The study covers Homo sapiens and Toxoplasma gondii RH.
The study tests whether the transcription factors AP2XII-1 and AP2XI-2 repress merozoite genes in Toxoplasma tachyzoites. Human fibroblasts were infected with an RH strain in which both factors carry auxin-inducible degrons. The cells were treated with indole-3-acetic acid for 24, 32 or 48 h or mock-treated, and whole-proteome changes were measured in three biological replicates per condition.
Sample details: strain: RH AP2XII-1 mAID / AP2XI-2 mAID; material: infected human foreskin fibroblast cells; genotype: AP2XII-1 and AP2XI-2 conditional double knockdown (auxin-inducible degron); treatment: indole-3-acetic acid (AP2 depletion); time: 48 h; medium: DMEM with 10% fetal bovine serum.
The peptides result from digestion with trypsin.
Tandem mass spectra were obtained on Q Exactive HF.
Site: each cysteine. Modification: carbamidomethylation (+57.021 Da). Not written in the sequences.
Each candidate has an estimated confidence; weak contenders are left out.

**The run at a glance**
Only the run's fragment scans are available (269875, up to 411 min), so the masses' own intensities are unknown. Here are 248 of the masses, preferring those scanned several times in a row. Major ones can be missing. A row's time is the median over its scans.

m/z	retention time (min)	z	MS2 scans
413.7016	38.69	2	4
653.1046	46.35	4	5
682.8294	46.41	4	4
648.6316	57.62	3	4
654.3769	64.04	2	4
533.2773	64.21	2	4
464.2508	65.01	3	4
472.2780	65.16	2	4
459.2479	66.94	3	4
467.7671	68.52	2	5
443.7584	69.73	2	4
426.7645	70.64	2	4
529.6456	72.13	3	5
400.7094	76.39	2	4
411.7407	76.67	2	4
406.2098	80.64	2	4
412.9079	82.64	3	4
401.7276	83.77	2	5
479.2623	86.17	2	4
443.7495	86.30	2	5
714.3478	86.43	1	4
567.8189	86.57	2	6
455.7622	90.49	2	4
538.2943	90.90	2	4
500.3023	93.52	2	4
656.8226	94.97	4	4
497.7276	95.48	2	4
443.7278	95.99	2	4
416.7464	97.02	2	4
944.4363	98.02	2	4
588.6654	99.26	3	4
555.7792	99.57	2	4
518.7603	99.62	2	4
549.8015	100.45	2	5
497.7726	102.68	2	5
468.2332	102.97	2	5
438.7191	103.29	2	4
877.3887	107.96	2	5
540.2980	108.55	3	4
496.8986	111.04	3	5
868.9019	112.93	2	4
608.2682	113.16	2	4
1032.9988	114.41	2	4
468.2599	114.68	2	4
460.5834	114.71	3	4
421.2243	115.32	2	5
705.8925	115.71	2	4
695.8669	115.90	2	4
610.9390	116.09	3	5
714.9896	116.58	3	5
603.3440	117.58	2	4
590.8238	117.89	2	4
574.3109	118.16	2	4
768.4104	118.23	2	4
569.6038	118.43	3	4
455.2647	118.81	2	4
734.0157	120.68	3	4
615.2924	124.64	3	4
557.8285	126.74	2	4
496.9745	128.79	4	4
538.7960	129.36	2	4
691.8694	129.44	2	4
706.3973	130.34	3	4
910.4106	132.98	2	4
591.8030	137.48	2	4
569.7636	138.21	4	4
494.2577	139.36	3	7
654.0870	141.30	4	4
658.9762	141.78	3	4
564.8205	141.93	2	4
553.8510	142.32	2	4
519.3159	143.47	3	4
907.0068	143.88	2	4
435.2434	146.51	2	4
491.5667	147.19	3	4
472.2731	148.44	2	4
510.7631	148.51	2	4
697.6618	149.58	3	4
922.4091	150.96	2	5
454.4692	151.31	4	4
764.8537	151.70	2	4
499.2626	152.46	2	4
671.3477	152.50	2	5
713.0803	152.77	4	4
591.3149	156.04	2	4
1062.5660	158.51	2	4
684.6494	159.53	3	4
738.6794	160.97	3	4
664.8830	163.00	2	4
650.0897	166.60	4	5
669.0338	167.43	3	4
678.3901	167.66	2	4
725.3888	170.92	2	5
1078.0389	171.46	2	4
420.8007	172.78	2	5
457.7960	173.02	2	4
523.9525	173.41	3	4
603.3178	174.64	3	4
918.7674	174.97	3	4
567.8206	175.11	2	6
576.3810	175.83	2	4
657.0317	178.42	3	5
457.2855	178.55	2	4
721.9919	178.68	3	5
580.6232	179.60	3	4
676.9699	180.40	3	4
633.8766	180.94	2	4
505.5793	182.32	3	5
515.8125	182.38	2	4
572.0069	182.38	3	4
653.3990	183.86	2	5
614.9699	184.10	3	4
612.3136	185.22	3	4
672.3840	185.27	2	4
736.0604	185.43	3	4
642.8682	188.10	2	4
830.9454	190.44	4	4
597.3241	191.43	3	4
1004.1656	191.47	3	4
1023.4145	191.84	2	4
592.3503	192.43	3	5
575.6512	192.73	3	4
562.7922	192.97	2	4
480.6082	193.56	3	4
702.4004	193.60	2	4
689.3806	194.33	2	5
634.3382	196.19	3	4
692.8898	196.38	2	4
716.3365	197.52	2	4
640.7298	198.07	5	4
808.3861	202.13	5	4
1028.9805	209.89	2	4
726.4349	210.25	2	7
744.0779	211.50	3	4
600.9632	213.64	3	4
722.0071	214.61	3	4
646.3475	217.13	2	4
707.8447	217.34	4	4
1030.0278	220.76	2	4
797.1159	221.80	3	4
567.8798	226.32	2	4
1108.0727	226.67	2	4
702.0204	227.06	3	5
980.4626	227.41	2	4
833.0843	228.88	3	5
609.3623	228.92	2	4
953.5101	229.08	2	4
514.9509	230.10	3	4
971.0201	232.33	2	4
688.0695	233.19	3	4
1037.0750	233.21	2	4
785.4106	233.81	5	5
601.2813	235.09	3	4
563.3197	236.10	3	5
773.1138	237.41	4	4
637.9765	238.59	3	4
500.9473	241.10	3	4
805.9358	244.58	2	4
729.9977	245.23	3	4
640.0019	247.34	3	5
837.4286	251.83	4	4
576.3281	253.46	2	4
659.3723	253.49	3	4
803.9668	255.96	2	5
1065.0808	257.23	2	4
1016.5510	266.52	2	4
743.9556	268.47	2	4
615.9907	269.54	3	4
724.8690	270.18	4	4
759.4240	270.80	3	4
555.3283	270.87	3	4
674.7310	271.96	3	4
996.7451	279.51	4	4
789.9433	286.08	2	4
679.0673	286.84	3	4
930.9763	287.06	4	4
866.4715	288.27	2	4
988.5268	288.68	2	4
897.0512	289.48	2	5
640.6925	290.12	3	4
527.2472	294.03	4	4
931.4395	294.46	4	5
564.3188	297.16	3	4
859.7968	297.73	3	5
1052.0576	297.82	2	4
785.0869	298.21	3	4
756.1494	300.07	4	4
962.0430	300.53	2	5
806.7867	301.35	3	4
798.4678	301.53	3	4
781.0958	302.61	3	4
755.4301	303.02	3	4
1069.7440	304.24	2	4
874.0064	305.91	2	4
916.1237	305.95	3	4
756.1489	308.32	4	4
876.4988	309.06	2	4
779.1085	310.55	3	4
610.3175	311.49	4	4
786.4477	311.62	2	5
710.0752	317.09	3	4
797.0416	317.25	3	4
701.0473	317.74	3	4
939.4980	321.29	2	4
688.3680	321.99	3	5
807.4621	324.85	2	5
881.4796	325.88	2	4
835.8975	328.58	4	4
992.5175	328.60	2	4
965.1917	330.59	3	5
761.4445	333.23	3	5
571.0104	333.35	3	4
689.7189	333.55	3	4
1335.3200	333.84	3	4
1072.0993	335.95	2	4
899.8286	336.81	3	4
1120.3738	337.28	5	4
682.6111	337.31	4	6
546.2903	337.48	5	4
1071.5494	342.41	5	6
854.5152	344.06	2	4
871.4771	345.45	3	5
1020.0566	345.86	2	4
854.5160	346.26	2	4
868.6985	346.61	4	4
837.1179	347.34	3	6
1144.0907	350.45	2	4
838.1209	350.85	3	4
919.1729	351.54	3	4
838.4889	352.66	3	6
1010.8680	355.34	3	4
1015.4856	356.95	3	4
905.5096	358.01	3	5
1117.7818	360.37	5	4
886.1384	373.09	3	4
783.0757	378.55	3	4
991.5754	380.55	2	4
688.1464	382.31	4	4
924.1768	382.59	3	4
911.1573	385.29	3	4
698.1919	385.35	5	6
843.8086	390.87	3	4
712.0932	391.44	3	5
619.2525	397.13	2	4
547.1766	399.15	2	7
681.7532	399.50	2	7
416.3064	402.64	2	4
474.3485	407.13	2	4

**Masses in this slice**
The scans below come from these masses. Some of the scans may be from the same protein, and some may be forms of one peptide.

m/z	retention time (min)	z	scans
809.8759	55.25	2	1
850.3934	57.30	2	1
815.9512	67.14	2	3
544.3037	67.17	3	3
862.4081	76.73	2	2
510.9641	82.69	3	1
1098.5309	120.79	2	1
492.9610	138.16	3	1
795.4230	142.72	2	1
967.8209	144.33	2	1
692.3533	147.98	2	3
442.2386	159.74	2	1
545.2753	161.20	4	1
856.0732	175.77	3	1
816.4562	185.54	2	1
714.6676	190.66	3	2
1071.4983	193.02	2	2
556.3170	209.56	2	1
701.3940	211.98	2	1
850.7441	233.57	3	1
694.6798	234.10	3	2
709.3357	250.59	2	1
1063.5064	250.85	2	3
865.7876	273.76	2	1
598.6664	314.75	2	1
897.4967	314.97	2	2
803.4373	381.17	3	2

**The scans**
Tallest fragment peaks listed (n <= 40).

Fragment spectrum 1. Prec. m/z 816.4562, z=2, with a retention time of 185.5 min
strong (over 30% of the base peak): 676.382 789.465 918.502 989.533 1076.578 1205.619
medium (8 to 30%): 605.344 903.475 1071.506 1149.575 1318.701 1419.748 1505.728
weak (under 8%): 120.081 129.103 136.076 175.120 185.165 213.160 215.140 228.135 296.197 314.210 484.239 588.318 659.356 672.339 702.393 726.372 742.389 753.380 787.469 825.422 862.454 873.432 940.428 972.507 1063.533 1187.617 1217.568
Ion assignments: 120.081 [F immonium] | 175.120 [y1] | 185.165 [a2] | 213.160 [b2] | 215.140 [internal TL] | 296.197 [b3-H2O] | 314.210 [b3] | 588.318 [y5-NH3] | 605.344 [y5] | 659.356 [y6-NH3] | 676.382 [y6] | 789.465 [y7] | 918.502 [y8] | 972.507 [y9-NH3] | 989.533 [y9] | 1076.578 [y10] | 1187.617 [y11-H2O] | 1205.619 [y11] | 1318.701 [y12] | 1419.748 [y13]
Suggested sequence: LVTLESAELAPSFVR
Probability correct: 99%

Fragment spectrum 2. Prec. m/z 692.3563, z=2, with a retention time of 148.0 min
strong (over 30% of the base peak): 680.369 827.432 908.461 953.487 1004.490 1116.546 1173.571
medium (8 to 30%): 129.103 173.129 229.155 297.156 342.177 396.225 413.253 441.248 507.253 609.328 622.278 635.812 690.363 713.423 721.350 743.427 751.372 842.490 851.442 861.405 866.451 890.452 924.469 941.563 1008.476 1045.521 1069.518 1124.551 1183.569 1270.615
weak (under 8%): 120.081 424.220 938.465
Ion assignments: 635.812 [y10++] | 680.369 [y5] | 866.451 [y6] | 953.487 [y7] | 1116.546 [y8] | 1173.571 [y9] | 1270.615 [y10]
Suggested sequence: LPGYSWTQIYR
Probability correct: 99%
Further peaks fit a co-eluting peptide: LGGNVVVSLEGKPL (2+, m/z 691.41): 229.155 [y2] | 342.177 [b4] | 441.248 [b5] | 743.427 [y7] | 941.563 [y9]

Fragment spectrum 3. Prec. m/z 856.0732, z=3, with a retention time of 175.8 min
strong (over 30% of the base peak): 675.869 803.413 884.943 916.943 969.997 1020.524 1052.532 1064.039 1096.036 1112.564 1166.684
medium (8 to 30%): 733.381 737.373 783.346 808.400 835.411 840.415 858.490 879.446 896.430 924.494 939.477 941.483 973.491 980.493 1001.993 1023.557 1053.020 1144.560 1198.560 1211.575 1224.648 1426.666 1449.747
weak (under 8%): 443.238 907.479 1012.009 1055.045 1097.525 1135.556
Ion assignments: 443.238 [y4] | 675.869 [y11++] | 733.381 [y12++] | 803.413 [y14-CH4SO++] | 835.411 [y14++] | 884.943 [y15-CH4SO++] | 916.943 [y15++] | 924.494 [y8-NH3] | 941.483 [y16-CH4SO++] | 969.997 [y17-CH4SO++] | 973.491 [y16++] | 1001.993 [y17++] | 1064.039 [y19-CH4SO++] | 1096.036 [y19++] | 1112.564 [y20-CH4SO++] | 1135.556 [y20-H2O++] | 1144.560 [y20++]
Suggested sequence: YDPSTGIYGM(+15.99)DFYVQLTRPGNR
Probability correct: 90%
Further peaks fit a co-eluting peptide: LCYVALDFEQEM(+15.99)ATAASSSSLEK (3+, m/z 856.07): 737.373 [y7] | 879.446 [y9] | 980.493 [y10] | 1198.560 [y12]

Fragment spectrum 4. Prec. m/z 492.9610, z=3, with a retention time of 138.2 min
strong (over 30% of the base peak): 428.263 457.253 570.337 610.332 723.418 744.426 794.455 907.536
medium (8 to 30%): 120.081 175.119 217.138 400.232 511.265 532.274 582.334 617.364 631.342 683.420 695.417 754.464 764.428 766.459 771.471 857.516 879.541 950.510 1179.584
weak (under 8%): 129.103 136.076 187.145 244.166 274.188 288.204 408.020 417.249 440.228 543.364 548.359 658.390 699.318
Ion assignments: 175.119 [y1] | 400.232 [y3] | 440.228 [y4-NH3] | 457.253 [y4] | 511.265 [b4] | 570.337 [y5] | 582.334 [a5] | 610.332 [b5] | 683.420 [y6] | 695.417 [a6] | 723.418 [b6] | 754.464 [y7] | 766.459 [a7] | 794.455 [b7] | 879.541 [a8] | 907.536 [b8]
Suggested sequence: RQPEVLALLGPQR
Probability correct: 99%

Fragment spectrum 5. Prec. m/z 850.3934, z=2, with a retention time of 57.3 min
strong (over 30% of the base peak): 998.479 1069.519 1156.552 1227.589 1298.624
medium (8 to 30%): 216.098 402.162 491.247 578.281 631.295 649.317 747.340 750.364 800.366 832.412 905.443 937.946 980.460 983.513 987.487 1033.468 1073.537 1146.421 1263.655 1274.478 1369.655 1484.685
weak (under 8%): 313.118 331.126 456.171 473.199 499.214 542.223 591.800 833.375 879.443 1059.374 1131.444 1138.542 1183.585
Ion assignments: 216.098 [b2] | 313.118 [b3-H2O] | 331.126 [b3] | 402.162 [b4] | 456.171 [b5-NH3] | 473.199 [b5] | 491.247 [y5] | 578.281 [y6] | 649.317 [y7] | 750.364 [y8] | 998.479 [y10] | 1033.468 [b11-H2O] | 1069.519 [y11] | 1138.542 [y12-H2O] | 1156.552 [y12] | 1227.589 [y13] | 1298.624 [y14] | 1369.655 [y15] | 1484.685 [y16]
Suggested sequence: NTDAAASAFTTASGEASK
Probability correct: 99%

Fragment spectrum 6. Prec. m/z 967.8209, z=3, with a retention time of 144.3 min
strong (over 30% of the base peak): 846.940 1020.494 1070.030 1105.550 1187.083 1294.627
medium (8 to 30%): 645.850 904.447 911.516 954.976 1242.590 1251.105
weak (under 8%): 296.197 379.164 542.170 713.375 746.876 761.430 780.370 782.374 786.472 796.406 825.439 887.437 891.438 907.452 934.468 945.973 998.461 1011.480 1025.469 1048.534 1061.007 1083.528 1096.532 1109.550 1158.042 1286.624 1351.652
Ion assignments: 296.197 [b3-H2O] | 379.164 [internal SQY] | 645.850 [y11++] | 746.876 [y13++] | 761.430 [y6] | 796.406 [y14++] | 846.940 [y15++] | 904.447 [y16++] | 945.973 [y17-H2O++] | 954.976 [y17++] | 1011.480 [y18-H2O++] | 1020.494 [y18++] | 1070.030 [y19++] | 1096.532 [y20-H2O++] | 1105.550 [y20++] | 1187.083 [y21++] | 1242.590 [y22-NH3++] | 1251.105 [y22++] | 1294.627 [y23++]
Suggested sequence: VTLSQYAVMTDTVSDQSGTRPVQVYR
Probability correct: 99%

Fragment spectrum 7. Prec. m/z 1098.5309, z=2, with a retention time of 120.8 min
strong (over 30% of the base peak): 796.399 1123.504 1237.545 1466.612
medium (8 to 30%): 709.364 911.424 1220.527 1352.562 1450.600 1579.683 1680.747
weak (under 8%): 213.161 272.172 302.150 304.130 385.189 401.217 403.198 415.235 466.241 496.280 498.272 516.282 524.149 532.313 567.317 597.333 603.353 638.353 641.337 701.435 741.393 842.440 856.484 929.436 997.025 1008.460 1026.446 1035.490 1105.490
Ion assignments: -
Suggested sequence: unassigned

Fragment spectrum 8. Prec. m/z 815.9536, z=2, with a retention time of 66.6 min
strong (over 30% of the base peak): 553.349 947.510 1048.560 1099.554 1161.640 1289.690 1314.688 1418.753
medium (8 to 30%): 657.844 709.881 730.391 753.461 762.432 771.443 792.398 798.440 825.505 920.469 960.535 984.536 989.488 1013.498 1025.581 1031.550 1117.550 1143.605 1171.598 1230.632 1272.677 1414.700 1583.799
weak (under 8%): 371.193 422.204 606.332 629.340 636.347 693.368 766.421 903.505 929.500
Ion assignments: 371.193 [internal LEQ] | 606.332 [y5] | 636.347 [y11-H2O++] | 709.881 [y12++] | 762.432 [y6] | 766.421 [y13++] | 929.500 [y8-H2O] | 947.510 [y8] | 1025.581 [b9] | 1031.550 [y9-NH3] | 1048.560 [y9] | 1161.640 [y10] | 1272.677 [y11-NH3] | 1289.690 [y11] | 1418.753 [y12]
Suggested sequence: VLEQLTGQRPQFSK
Probability correct: 99%

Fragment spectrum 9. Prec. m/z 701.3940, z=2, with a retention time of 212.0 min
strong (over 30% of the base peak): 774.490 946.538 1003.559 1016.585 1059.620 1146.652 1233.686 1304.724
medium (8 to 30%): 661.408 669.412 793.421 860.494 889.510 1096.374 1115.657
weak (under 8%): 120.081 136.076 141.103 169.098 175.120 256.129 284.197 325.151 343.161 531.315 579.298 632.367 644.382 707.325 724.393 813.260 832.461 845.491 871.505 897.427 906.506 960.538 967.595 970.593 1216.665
Ion assignments: 136.076 [Y immonium] | 141.103 [a2] | 169.098 [b2] | 175.120 [y1] | 256.129 [b3] | 325.151 [b4-H2O] | 343.161 [b4] | 644.382 [y5-NH3] | 661.408 [y5] | 774.490 [y6] | 871.505 [y7-H2O] | 889.510 [y7] | 946.538 [y8] | 1059.620 [y9] | 1146.652 [y10] | 1216.665 [y11-NH3] | 1233.686 [y11] | 1304.724 [y12]
Suggested sequence: PASSLGDLPYLLR
Probability correct: 99%

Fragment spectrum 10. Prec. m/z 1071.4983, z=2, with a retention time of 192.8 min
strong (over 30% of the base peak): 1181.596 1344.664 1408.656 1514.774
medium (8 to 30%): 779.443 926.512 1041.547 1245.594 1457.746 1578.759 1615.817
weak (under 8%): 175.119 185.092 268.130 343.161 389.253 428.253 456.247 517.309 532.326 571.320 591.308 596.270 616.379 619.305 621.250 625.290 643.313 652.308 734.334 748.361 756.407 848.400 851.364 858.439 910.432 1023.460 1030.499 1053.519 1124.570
Ion assignments: 175.119 [y1] | 343.161 [internal PSTG] | 389.253 [y3] | 456.247 [internal PSTGI] | 517.309 [y4] | 616.379 [y5] | 619.305 [internal PSTGIY] | 621.250 [b6] | 734.334 [b7] | 779.443 [y6] | 926.512 [y7] | 1041.547 [y8] | 1124.570 [y9-CH4SO] | 1181.596 [y10-CH4SO] | 1245.594 [y10] | 1344.664 [y11-CH4SO] | 1408.656 [y11] | 1457.746 [y12-CH4SO] | 1514.774 [y13-CH4SO] | 1578.759 [y13] | 1615.817 [y14-CH4SO]
Suggested sequence: YDPSTGIYGM(+15.99)DFYVQLTR
Probability correct: 99%

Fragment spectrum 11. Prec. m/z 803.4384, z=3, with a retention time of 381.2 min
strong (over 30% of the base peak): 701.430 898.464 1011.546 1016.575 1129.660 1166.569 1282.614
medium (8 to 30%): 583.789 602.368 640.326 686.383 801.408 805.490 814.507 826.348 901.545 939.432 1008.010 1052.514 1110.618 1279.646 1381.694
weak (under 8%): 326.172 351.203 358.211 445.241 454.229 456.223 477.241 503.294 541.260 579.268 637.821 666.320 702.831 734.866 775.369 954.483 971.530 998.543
Ion assignments: 503.294 [y4] | 583.789 [b10++] | 602.368 [y5] | 640.326 [b11++] | 666.320 [b6] | 701.430 [y6] | 814.507 [y7] | 826.348 [b7] | 901.545 [y8] | 939.432 [b8] | 1016.575 [y9] | 1052.514 [b9] | 1129.660 [y10] | 1166.569 [b10] | 1279.646 [b11]
Suggested sequence: SDVVHQCLLNILDSIVVSQLR
Probability correct: 99%

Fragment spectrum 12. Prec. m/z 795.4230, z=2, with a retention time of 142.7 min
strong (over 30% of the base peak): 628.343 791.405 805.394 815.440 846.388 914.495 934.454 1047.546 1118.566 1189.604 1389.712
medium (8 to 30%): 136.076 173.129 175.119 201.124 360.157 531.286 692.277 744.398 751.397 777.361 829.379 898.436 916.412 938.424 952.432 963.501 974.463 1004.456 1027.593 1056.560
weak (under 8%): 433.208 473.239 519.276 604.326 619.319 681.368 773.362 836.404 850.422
Ion assignments: 173.129 [a2] | 175.119 [y1] | 201.124 [b2] | 519.276 [y4] | 805.394 [y7] | 934.454 [y8] | 1047.546 [y9] | 1118.566 [y10] | 1189.604 [y11] | 1389.712 [y13]
Suggested sequence: TVTVAALENTAACIR
Probability correct: 99%

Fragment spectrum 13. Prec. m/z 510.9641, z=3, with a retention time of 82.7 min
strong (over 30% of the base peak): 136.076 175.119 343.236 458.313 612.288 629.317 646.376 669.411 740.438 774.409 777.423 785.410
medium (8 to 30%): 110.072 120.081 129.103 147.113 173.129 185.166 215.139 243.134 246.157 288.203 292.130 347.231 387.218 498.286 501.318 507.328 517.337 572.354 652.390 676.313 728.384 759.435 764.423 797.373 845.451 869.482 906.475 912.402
Ion assignments: 110.072 [H immonium] | 175.119 [y1] | 246.157 [y2] | 387.218 [b7-H2O++] | 501.318 [y5] | 507.328 [b5-H2O] | 572.354 [y6] | 652.390 [y7-NH3] | 669.411 [y7] | 740.438 [y8] | 774.409 [b7-NH3] | 845.451 [b8-NH3] | 869.482 [y9]
Suggested sequence: QAVLLHEAPAAALAR
Probability correct: 99%

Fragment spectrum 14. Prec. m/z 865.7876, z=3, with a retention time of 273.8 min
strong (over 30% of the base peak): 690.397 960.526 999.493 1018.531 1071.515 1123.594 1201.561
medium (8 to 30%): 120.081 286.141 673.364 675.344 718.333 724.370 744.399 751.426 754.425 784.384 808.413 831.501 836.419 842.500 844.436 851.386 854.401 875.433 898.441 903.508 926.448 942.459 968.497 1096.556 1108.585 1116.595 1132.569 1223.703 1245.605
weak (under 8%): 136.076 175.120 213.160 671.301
Ion assignments: 120.081 [F immonium] | 136.076 [Y immonium] | 175.120 [y1] | 213.160 [b2] | 673.364 [y6-NH3] | 690.397 [y6] | 903.508 [y8] | 960.526 [y9] | 1123.594 [y10]
Suggested sequence: LVLLADEVYQDNVYGNVPFISAR
Probability correct: 90%

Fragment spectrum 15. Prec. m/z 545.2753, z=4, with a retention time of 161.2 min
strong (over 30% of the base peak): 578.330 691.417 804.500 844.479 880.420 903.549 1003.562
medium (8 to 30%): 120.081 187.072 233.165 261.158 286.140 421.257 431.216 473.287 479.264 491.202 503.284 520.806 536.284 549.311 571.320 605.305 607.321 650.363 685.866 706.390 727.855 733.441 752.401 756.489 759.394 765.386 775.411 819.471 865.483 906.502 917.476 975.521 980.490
Ion assignments: 120.081 [F immonium] | 421.257 [y3] | 491.202 [b4] | 536.284 [y4] | 607.321 [y5] | 706.390 [y6] | 819.471 [y7] | 906.502 [y8] | 1003.562 [y9]
Suggested sequence: HSHEIETGFHPSLVADVFR
Probability correct: 90%
Further peaks fit a co-eluting peptide: DAVLLVFANK (2+, m/z 545.32): 187.072 [b2] | 261.158 [y2] | 286.140 [b3] | 479.264 [y4] | 578.330 [y5] | 691.417 [y6] | 804.500 [y7]

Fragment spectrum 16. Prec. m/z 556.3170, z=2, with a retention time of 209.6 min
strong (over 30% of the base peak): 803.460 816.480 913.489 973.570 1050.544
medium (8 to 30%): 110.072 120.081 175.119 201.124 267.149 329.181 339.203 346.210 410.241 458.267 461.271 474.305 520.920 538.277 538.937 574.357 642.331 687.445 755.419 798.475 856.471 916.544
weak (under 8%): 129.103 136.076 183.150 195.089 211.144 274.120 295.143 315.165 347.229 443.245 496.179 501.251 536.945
Ion assignments: 120.081 [F immonium] | 129.103 [y1-H2O] | 267.149 [a2] | 295.143 [b2] | 461.271 [y4] | 574.357 [y5] | 687.445 [y6] | 798.475 [y7-H2O] | 816.480 [y7]
Suggested sequence: FFELLSNLK as its M+1 isotope
Probability correct: 99%

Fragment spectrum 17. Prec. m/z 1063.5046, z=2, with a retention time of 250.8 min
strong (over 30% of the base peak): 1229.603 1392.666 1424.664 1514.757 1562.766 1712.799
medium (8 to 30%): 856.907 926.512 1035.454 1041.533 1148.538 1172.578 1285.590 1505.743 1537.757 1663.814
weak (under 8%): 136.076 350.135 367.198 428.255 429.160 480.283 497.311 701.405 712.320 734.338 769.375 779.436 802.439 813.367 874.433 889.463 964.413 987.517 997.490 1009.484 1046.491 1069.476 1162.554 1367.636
Relative to scan 10, this peptide measures about 15.99 Da lighter. Recurring here: scan 10's b7, y6, y7 and y8. Shifted by that mass: scan 10's y10 to 1229.603, y11 to 1392.666, y13 to 1562.766.
Ion assignments: 136.076 [Y immonium] | 734.338 [b7] | 779.436 [y6] | 926.512 [y7] | 1041.533 [y8] | 1172.578 [y9] | 1229.603 [y10] | 1392.666 [y11] | 1505.743 [y12] | 1562.766 [y13] | 1663.814 [y14]
Suggested sequence: YDPSTGIYGMDFYVQLTR
Probability correct: 99%

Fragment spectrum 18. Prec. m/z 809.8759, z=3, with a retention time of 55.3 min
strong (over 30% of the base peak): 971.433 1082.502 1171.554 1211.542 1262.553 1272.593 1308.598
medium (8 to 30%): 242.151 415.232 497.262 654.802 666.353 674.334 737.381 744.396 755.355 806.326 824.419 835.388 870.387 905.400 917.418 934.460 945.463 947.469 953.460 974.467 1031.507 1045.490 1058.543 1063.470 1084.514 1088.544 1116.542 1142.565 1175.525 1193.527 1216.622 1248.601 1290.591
Ion assignments: -
Suggested sequence: unassigned

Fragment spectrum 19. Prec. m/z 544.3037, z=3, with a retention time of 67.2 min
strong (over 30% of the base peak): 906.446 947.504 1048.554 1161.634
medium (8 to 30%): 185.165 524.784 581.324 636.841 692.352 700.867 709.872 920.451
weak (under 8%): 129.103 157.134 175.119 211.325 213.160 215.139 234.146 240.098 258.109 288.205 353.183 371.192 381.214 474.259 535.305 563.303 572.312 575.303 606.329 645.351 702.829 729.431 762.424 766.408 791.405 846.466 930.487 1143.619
Same neutral mass as scan 8, in a different charge state. Shared peaks include scan 8's y5, y6, y8, y9, y10, y12++ and y13++.
Ion assignments: 129.103 [y1-H2O] | 185.165 [a2] | 213.160 [b2] | 215.139 [internal LT] | 234.146 [y2] | 240.098 [internal EQ-H2O] | 258.109 [internal EQ] | 353.183 [internal LEQ-H2O] | 371.192 [internal LEQ] | 381.214 [y3] | 474.259 [y8++] | 524.784 [y9++] | 572.312 [y10-H2O++] | 581.324 [y10++] | 606.329 [y5] | 636.841 [y11-NH3++] | 645.351 [y11++] | 700.867 [y12-H2O++] | 709.872 [y12++] | 762.424 [y6] | 766.408 [y13++] | 930.487 [y8-NH3] | 947.504 [y8] | 1048.554 [y9] | 1143.619 [y10-H2O] | 1161.634 [y10]
Suggested sequence: VLEQLTGQRPQFSK
Probability correct: 99%

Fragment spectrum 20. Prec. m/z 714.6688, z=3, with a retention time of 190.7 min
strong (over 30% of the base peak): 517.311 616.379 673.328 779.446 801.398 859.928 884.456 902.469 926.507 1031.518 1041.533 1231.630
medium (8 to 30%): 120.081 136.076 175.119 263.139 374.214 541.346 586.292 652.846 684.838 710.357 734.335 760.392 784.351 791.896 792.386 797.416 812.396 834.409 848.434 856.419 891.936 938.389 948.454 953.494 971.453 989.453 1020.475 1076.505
Same neutral mass as scan 10, in a different charge state, but 2 min earlier. The peaks in common include that scan's b7, y1, y4, y5, y6, y7 and y8.
Ion assignments: 120.081 [F immonium] | 136.076 [Y immonium] | 175.119 [y1] | 517.311 [y4] | 616.379 [y5] | 734.335 [b7] | 779.446 [y6] | 926.507 [y7] | 1041.533 [y8]
Suggested sequence: YDPSTGIYGM(+15.99)DFYVQLTR
Probability correct: 90%

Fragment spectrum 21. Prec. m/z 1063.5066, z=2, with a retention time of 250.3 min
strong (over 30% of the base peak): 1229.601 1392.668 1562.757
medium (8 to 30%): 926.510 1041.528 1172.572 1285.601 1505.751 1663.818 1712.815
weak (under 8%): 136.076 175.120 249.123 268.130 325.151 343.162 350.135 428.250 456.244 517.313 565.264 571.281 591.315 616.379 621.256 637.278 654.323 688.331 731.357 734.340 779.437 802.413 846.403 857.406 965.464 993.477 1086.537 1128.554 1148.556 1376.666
Same precursor as scan 17. Recurring here: scan 17's y7, y8, y9, y10, y11, y12, y13 and y14.
Ion assignments: 136.076 [Y immonium] | 175.120 [y1] | 343.162 [internal PSTG] | 456.244 [internal PSTGI] | 517.313 [y4] | 616.379 [y5] | 621.256 [b6] | 688.331 [y11-NH3++] | 734.340 [b7] | 779.437 [y6] | 926.510 [y7] | 1041.528 [y8] | 1172.572 [y9] | 1229.601 [y10] | 1392.668 [y11] | 1505.751 [y12] | 1562.757 [y13] | 1663.818 [y14]
Suggested sequence: YDPSTGIYGMDFYVQLTR
Probability correct: 99%

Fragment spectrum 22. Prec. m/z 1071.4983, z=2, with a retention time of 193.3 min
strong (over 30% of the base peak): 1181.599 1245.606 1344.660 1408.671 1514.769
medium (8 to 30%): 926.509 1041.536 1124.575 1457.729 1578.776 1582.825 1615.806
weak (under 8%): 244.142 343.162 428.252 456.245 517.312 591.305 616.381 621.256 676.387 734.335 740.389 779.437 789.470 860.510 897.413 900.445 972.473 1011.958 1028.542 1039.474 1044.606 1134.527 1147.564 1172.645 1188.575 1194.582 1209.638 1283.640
The same precursor as scan 10. The peaks in common include that scan's y4, y5, y6, y7, y8, y10, y11 and y13.
Ion assignments: 343.162 [internal PSTG] | 456.245 [internal PSTGI] | 517.312 [y4] | 616.381 [y5] | 621.256 [b6] | 734.335 [b7] | 779.437 [y6] | 897.413 [b8] | 926.509 [y7] | 1041.536 [y8] | 1124.575 [y9-CH4SO] | 1181.599 [y10-CH4SO] | 1188.575 [y9] | 1245.606 [y10] | 1344.660 [y11-CH4SO] | 1408.671 [y11] | 1514.769 [y13-CH4SO] | 1578.776 [y13]
Suggested sequence: YDPSTGIYGM(+15.99)DFYVQLTR
Probability correct: 99%

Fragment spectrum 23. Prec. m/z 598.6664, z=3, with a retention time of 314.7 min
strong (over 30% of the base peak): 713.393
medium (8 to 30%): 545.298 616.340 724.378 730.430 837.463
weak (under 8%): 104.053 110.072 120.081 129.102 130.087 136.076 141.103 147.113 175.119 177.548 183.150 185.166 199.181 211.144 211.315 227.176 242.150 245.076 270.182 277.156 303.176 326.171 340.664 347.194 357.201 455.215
Ion assignments: 104.053 [M immonium] | 129.102 [a2] | 175.119 [y1] | 183.150 [internal LP-CO] | 199.181 [internal IL-CO] | 211.144 [internal LP] | 227.176 [internal IL] | 245.076 [internal DE] | 270.182 [b3] | 303.176 [y2] | 326.171 [internal PLD] | 357.201 [y6++] | 455.215 [internal PLDE] | 545.298 [y4] | 616.340 [y5] | 713.393 [y6] | 837.463 [b8]
Suggested sequence: VGILPLDELMPALEQR
Probability correct: 90%

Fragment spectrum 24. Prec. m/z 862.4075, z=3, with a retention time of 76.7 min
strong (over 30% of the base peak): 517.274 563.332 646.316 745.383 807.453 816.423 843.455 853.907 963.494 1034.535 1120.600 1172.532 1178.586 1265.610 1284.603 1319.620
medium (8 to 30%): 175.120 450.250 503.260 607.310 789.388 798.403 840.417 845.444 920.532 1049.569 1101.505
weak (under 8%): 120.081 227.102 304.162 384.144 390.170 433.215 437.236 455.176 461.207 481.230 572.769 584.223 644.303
Ion assignments: 120.081 [F immonium] | 175.120 [y1] | 227.102 [internal EP] | 503.260 [b5] | 517.274 [y5] | 646.316 [y6] | 745.383 [y7] | 798.403 [y8-H2O] | 816.423 [y8] | 963.494 [y9] | 1034.535 [y10] | 1101.505 [b11] | 1172.532 [b12] | 1178.586 [y12] | 1265.610 [y13] | 1319.620 [b13]
Suggested sequence: STASRPQNDSGAFSGSAFAVEPTSGR as its M+1 isotope
Probability correct: 90%

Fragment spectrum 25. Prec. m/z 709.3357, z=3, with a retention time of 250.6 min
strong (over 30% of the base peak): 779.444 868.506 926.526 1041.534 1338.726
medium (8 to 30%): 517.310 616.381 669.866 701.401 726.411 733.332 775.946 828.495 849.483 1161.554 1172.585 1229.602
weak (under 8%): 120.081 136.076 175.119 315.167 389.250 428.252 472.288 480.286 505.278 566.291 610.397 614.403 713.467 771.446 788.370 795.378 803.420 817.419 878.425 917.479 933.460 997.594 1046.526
The same neutral mass as scan 17, in a different charge state and at about the same time. Shared peaks include that scan's y6, y7, y8, y9 and y10.
Ion assignments: 120.081 [F immonium] | 136.076 [Y immonium] | 175.119 [y1] | 389.250 [y3] | 517.310 [y4] | 616.381 [y5] | 779.444 [y6] | 926.526 [y7] | 1041.534 [y8] | 1172.585 [y9] | 1229.602 [y10]
Suggested sequence: YDPSTGIYGMDFYVQLTR
Probability correct: 99%

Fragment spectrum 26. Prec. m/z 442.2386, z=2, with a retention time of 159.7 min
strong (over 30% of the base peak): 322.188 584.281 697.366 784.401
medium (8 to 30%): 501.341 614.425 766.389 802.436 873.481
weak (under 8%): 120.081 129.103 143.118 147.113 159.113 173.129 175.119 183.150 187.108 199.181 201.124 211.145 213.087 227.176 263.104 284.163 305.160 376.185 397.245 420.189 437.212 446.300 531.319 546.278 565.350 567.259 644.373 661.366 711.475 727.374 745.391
Ion assignments: 120.081 [F immonium] | 159.113 [a2] | 173.129 [internal SL-CO] | 175.119 [y1] | 187.108 [b2] | 201.124 [internal SL] | 263.104 [internal FD] | 305.160 [y2-NH3] | 322.188 [y2] | 376.185 [internal LFD] | 420.189 [y3-NH3] | 437.212 [y3] | 567.259 [y4-NH3] | 584.281 [y4] | 697.366 [y5] | 766.389 [y6-H2O] | 784.401 [y6]
Suggested sequence: VSLFDFR
Probability correct: 99%

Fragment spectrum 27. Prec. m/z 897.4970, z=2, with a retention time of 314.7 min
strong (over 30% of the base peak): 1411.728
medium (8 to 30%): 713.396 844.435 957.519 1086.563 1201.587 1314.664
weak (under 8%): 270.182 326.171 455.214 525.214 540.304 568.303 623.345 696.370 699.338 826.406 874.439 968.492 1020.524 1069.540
Ion assignments: 270.182 [b3] | 326.171 [internal PLD] | 455.214 [internal PLDE] | 568.303 [internal PLDEL] | 696.370 [y6-NH3] | 699.338 [internal PLDELM] | 713.396 [y6] | 844.435 [y7] | 957.519 [y8] | 1069.540 [y9-NH3] | 1086.563 [y9] | 1201.587 [y10] | 1314.664 [y11] | 1411.728 [y12]
Suggested sequence: VGILPLDELMPALEQR
Probability correct: 99%

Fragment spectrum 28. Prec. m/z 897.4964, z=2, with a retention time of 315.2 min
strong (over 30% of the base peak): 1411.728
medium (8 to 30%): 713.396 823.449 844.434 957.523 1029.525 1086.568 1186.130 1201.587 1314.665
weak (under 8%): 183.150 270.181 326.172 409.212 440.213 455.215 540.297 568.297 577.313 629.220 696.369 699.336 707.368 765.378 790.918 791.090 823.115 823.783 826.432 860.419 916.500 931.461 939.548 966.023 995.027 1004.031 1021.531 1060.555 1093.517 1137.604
Same precursor as scan 27. The peaks in common include scan 27's b3, y6, y7, y8, y9, y10, y11 and y12.
Ion assignments: 270.181 [b3] | 326.172 [internal PLD] | 455.215 [internal PLDE] | 568.297 [internal PLDEL] | 696.369 [y6-NH3] | 699.336 [internal PLDELM] | 713.396 [y6] | 826.432 [y7-H2O] | 844.434 [y7] | 957.523 [y8] | 1086.568 [y9] | 1201.587 [y10] | 1314.665 [y11] | 1411.728 [y12]
Suggested sequence: VGILPLDELMPALEQR
Probability correct: 99%

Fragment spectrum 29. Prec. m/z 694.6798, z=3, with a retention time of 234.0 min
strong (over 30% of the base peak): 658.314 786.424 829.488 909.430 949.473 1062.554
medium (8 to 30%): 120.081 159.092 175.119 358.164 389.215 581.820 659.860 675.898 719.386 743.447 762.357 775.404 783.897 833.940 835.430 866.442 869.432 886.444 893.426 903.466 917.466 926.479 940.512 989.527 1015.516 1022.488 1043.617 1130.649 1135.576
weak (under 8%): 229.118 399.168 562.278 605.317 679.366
Ion assignments: 120.081 [F immonium] | 159.092 [W immonium] | 175.119 [y1] | 229.118 [internal VE] | 358.164 [internal ELD] | 389.215 [y3] | 399.168 [b3-H2O] | 605.317 [y10++] | 658.314 [y6] | 719.386 [y12++] | 783.897 [y13++] | 786.424 [y7] | 917.466 [y15-H2O++] | 926.479 [y15++] | 949.473 [y8] | 1062.554 [y9]
Suggested sequence: ETWVELDFLYKPGDVDR
Probability correct: 99%

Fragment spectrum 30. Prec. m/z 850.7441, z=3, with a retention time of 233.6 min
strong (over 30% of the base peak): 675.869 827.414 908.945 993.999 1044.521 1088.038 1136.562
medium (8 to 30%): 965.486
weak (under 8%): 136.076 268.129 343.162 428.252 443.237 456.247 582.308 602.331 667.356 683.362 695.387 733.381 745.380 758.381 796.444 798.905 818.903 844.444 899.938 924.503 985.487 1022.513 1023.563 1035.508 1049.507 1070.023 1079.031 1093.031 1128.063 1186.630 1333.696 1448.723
Relative to scan 3, the neutral mass is about 15.99 Da lighter. The peaks in common include that scan's y4, y11++ and y12++. Shifted by that mass, divided by the ion's charge: scan 3's y14++ to 827.414, y15++ to 908.945, y16++ to 965.486, y17++ to 993.999, y19++ to 1088.038.
Ion assignments: 136.076 [Y immonium] | 343.162 [internal PSTG] | 443.237 [y4] | 456.247 [internal PSTGI] | 582.308 [y5-NH3] | 602.331 [y10++] | 667.356 [y11-NH3++] | 675.869 [y11++] | 683.362 [y6-NH3] | 733.381 [y12++] | 796.444 [y7-NH3] | 798.905 [y13++] | 818.903 [y14-NH3++] | 827.414 [y14++] | 899.938 [y15-H2O++] | 908.945 [y15++] | 924.503 [y8-NH3] | 965.486 [y16++] | 985.487 [y17-NH3++] | 993.999 [y17++] | 1023.563 [y9-NH3] | 1035.508 [y18-H2O++] | 1044.521 [y18++] | 1079.031 [y19-H2O++] | 1088.038 [y19++] | 1136.562 [y20++] | 1186.630 [y10-NH3] | 1333.696 [y11-NH3] | 1448.723 [y12-NH3]
Suggested sequence: YDPSTGIYGMDFYVQLTRPGNR
Probability correct: 99%

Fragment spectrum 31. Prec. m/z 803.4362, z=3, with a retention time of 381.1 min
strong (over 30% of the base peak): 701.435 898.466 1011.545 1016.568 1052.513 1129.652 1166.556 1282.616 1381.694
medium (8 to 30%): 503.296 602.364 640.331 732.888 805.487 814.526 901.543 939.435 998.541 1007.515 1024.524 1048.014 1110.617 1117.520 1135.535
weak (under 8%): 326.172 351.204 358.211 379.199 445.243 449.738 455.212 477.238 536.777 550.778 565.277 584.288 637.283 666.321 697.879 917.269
The same precursor as scan 11 and at about the same time. Recurring here: that scan's b10, b11++, y4, y5, y6, y8, y9 and y10.
Ion assignments: 503.296 [y4] | 602.364 [y5] | 640.331 [b11++] | 666.321 [b6] | 701.435 [y6] | 814.526 [y7] | 901.543 [y8] | 939.435 [b8] | 1016.568 [y9] | 1024.524 [a9] | 1052.513 [b9] | 1129.652 [y10] | 1166.556 [b10]
Suggested sequence: SDVVHQCLLNILDSIVVSQLR
Probability correct: 99%

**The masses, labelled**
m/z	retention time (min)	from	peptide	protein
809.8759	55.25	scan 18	unknown	-
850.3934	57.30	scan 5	NTDAAASAFTTASGEASK	Uncharacterized protein (A0A7J6KA71)
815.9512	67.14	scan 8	VLEQLTGQRPQFSK	Ribosomal protein L11, putative (B9PJK2)
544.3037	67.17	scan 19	VLEQLTGQRPQFSK	Ribosomal protein L11, putative (B9PJK2)
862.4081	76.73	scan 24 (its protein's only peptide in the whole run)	STASRPQNDSGAFSGSAFAVEPTSGR as its M+1 isotope	Uncharacterized protein (B9QJ14) (rests on one peptide)
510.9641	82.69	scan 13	QAVLLHEAPAAALAR	Transcription factor s-ii (Tfiis), central domain-containing protein (B9Q7K4)
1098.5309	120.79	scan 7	unknown	-
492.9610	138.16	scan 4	RQPEVLALLGPQR	Lipase maturation factor 2 (B9QHF5)
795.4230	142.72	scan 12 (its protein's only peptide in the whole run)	TVTVAALENTAACIR	Uncharacterized protein (B9QJ14) (rests on one peptide)
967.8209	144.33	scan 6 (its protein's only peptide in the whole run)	VTLSQYAVMTDTVSDQSGTRPVQVYR	Putative transmembrane protein (B9PPJ5) (rests on one peptide)
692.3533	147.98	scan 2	LPGYSWTQIYR	Uncharacterized protein (B9QP46)
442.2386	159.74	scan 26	VSLFDFR	Lipase maturation factor 2 (B9QHF5)
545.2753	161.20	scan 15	HSHEIETGFHPSLVADVFR	Transcription factor s-ii (Tfiis), central domain-containing protein (B9Q7K4)
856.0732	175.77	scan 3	YDPSTGIYGM(+15.99)DFYVQLTRPGNR	Ribosomal protein L11, putative (B9PJK2)
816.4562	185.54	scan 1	LVTLESAELAPSFVR	Transcription factor s-ii (Tfiis), central domain-containing protein (B9Q7K4)
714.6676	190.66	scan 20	YDPSTGIYGM(+15.99)DFYVQLTR	Ribosomal protein L11, putative (B9PJK2)
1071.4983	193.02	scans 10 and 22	YDPSTGIYGM(+15.99)DFYVQLTR	Ribosomal protein L11, putative (B9PJK2)
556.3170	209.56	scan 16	FFELLSNLK as its M+1 isotope	Transcription factor s-ii (Tfiis), central domain-containing protein (B9Q7K4)
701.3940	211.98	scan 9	PASSLGDLPYLLR	Uncharacterized protein (B9QP46)
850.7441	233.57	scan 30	YDPSTGIYGMDFYVQLTRPGNR	Ribosomal protein L11, putative (B9PJK2)
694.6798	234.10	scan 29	ETWVELDFLYKPGDVDR	Lipase maturation factor 2 (B9QHF5)
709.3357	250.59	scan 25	YDPSTGIYGMDFYVQLTR	Ribosomal protein L11, putative (B9PJK2)
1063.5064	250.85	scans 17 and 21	YDPSTGIYGMDFYVQLTR	Ribosomal protein L11, putative (B9PJK2)
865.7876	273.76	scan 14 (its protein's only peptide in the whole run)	LVLLADEVYQDNVYGNVPFISAR	Aminotransferase, putative (B9QNT7) (rests on one peptide)
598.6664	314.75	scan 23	VGILPLDELMPALEQR	Lipase maturation factor 2 (B9QHF5)
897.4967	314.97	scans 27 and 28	VGILPLDELMPALEQR	Lipase maturation factor 2 (B9QHF5)
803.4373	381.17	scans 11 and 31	SDVVHQCLLNILDSIVVSQLR	Uncharacterized protein (A0A7J6KA71)

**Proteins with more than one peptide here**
- Scans 1, 13, 15 and 16: 4 peptides of Transcription factor s-ii (Tfiis), central domain-containing protein (BN1205_065540, B9Q7K4, Toxoplasma gondii). These scans cover residues 217-235, 860-868, 889-903 and 916-930 of its 1313 residues.
- Scans 2 and 9: 2 peptides of Uncharacterized protein (BN1205_109210, B9QP46, Toxoplasma gondii). These scans cover residues 2-14 and 136-146 of its 261 residues.
- Scans 3, 8, 10, 17, 19, 20, 21, 22, 25 and 30: 3 peptides of Ribosomal protein L11, putative (BN1205_093880, B9PJK2, Toxoplasma gondii). These scans cover residues 37-50 and 117-138 of its 175 residues.
- Scans 4, 23, 26, 27, 28 and 29: 4 peptides of Lipase maturation factor 2 (BN1205_053120, B9QHF5, Toxoplasma gondii). These scans cover residues 157-172, 519-535, 602-614 and 629-635 of its 709 residues.
- Scans 5, 11 and 31: 2 peptides of Uncharacterized protein (TGRH88_013160, A0A7J6KA71, Toxoplasma gondii). These scans cover residues 209-229 and 239-256 of its 505 residues.
- Scans 12 and 24: 2 peptides of Uncharacterized protein (BN1205_057180, B9QJ14, Toxoplasma gondii). These scans cover residues 572-586 and 708-733 of its 887 residues.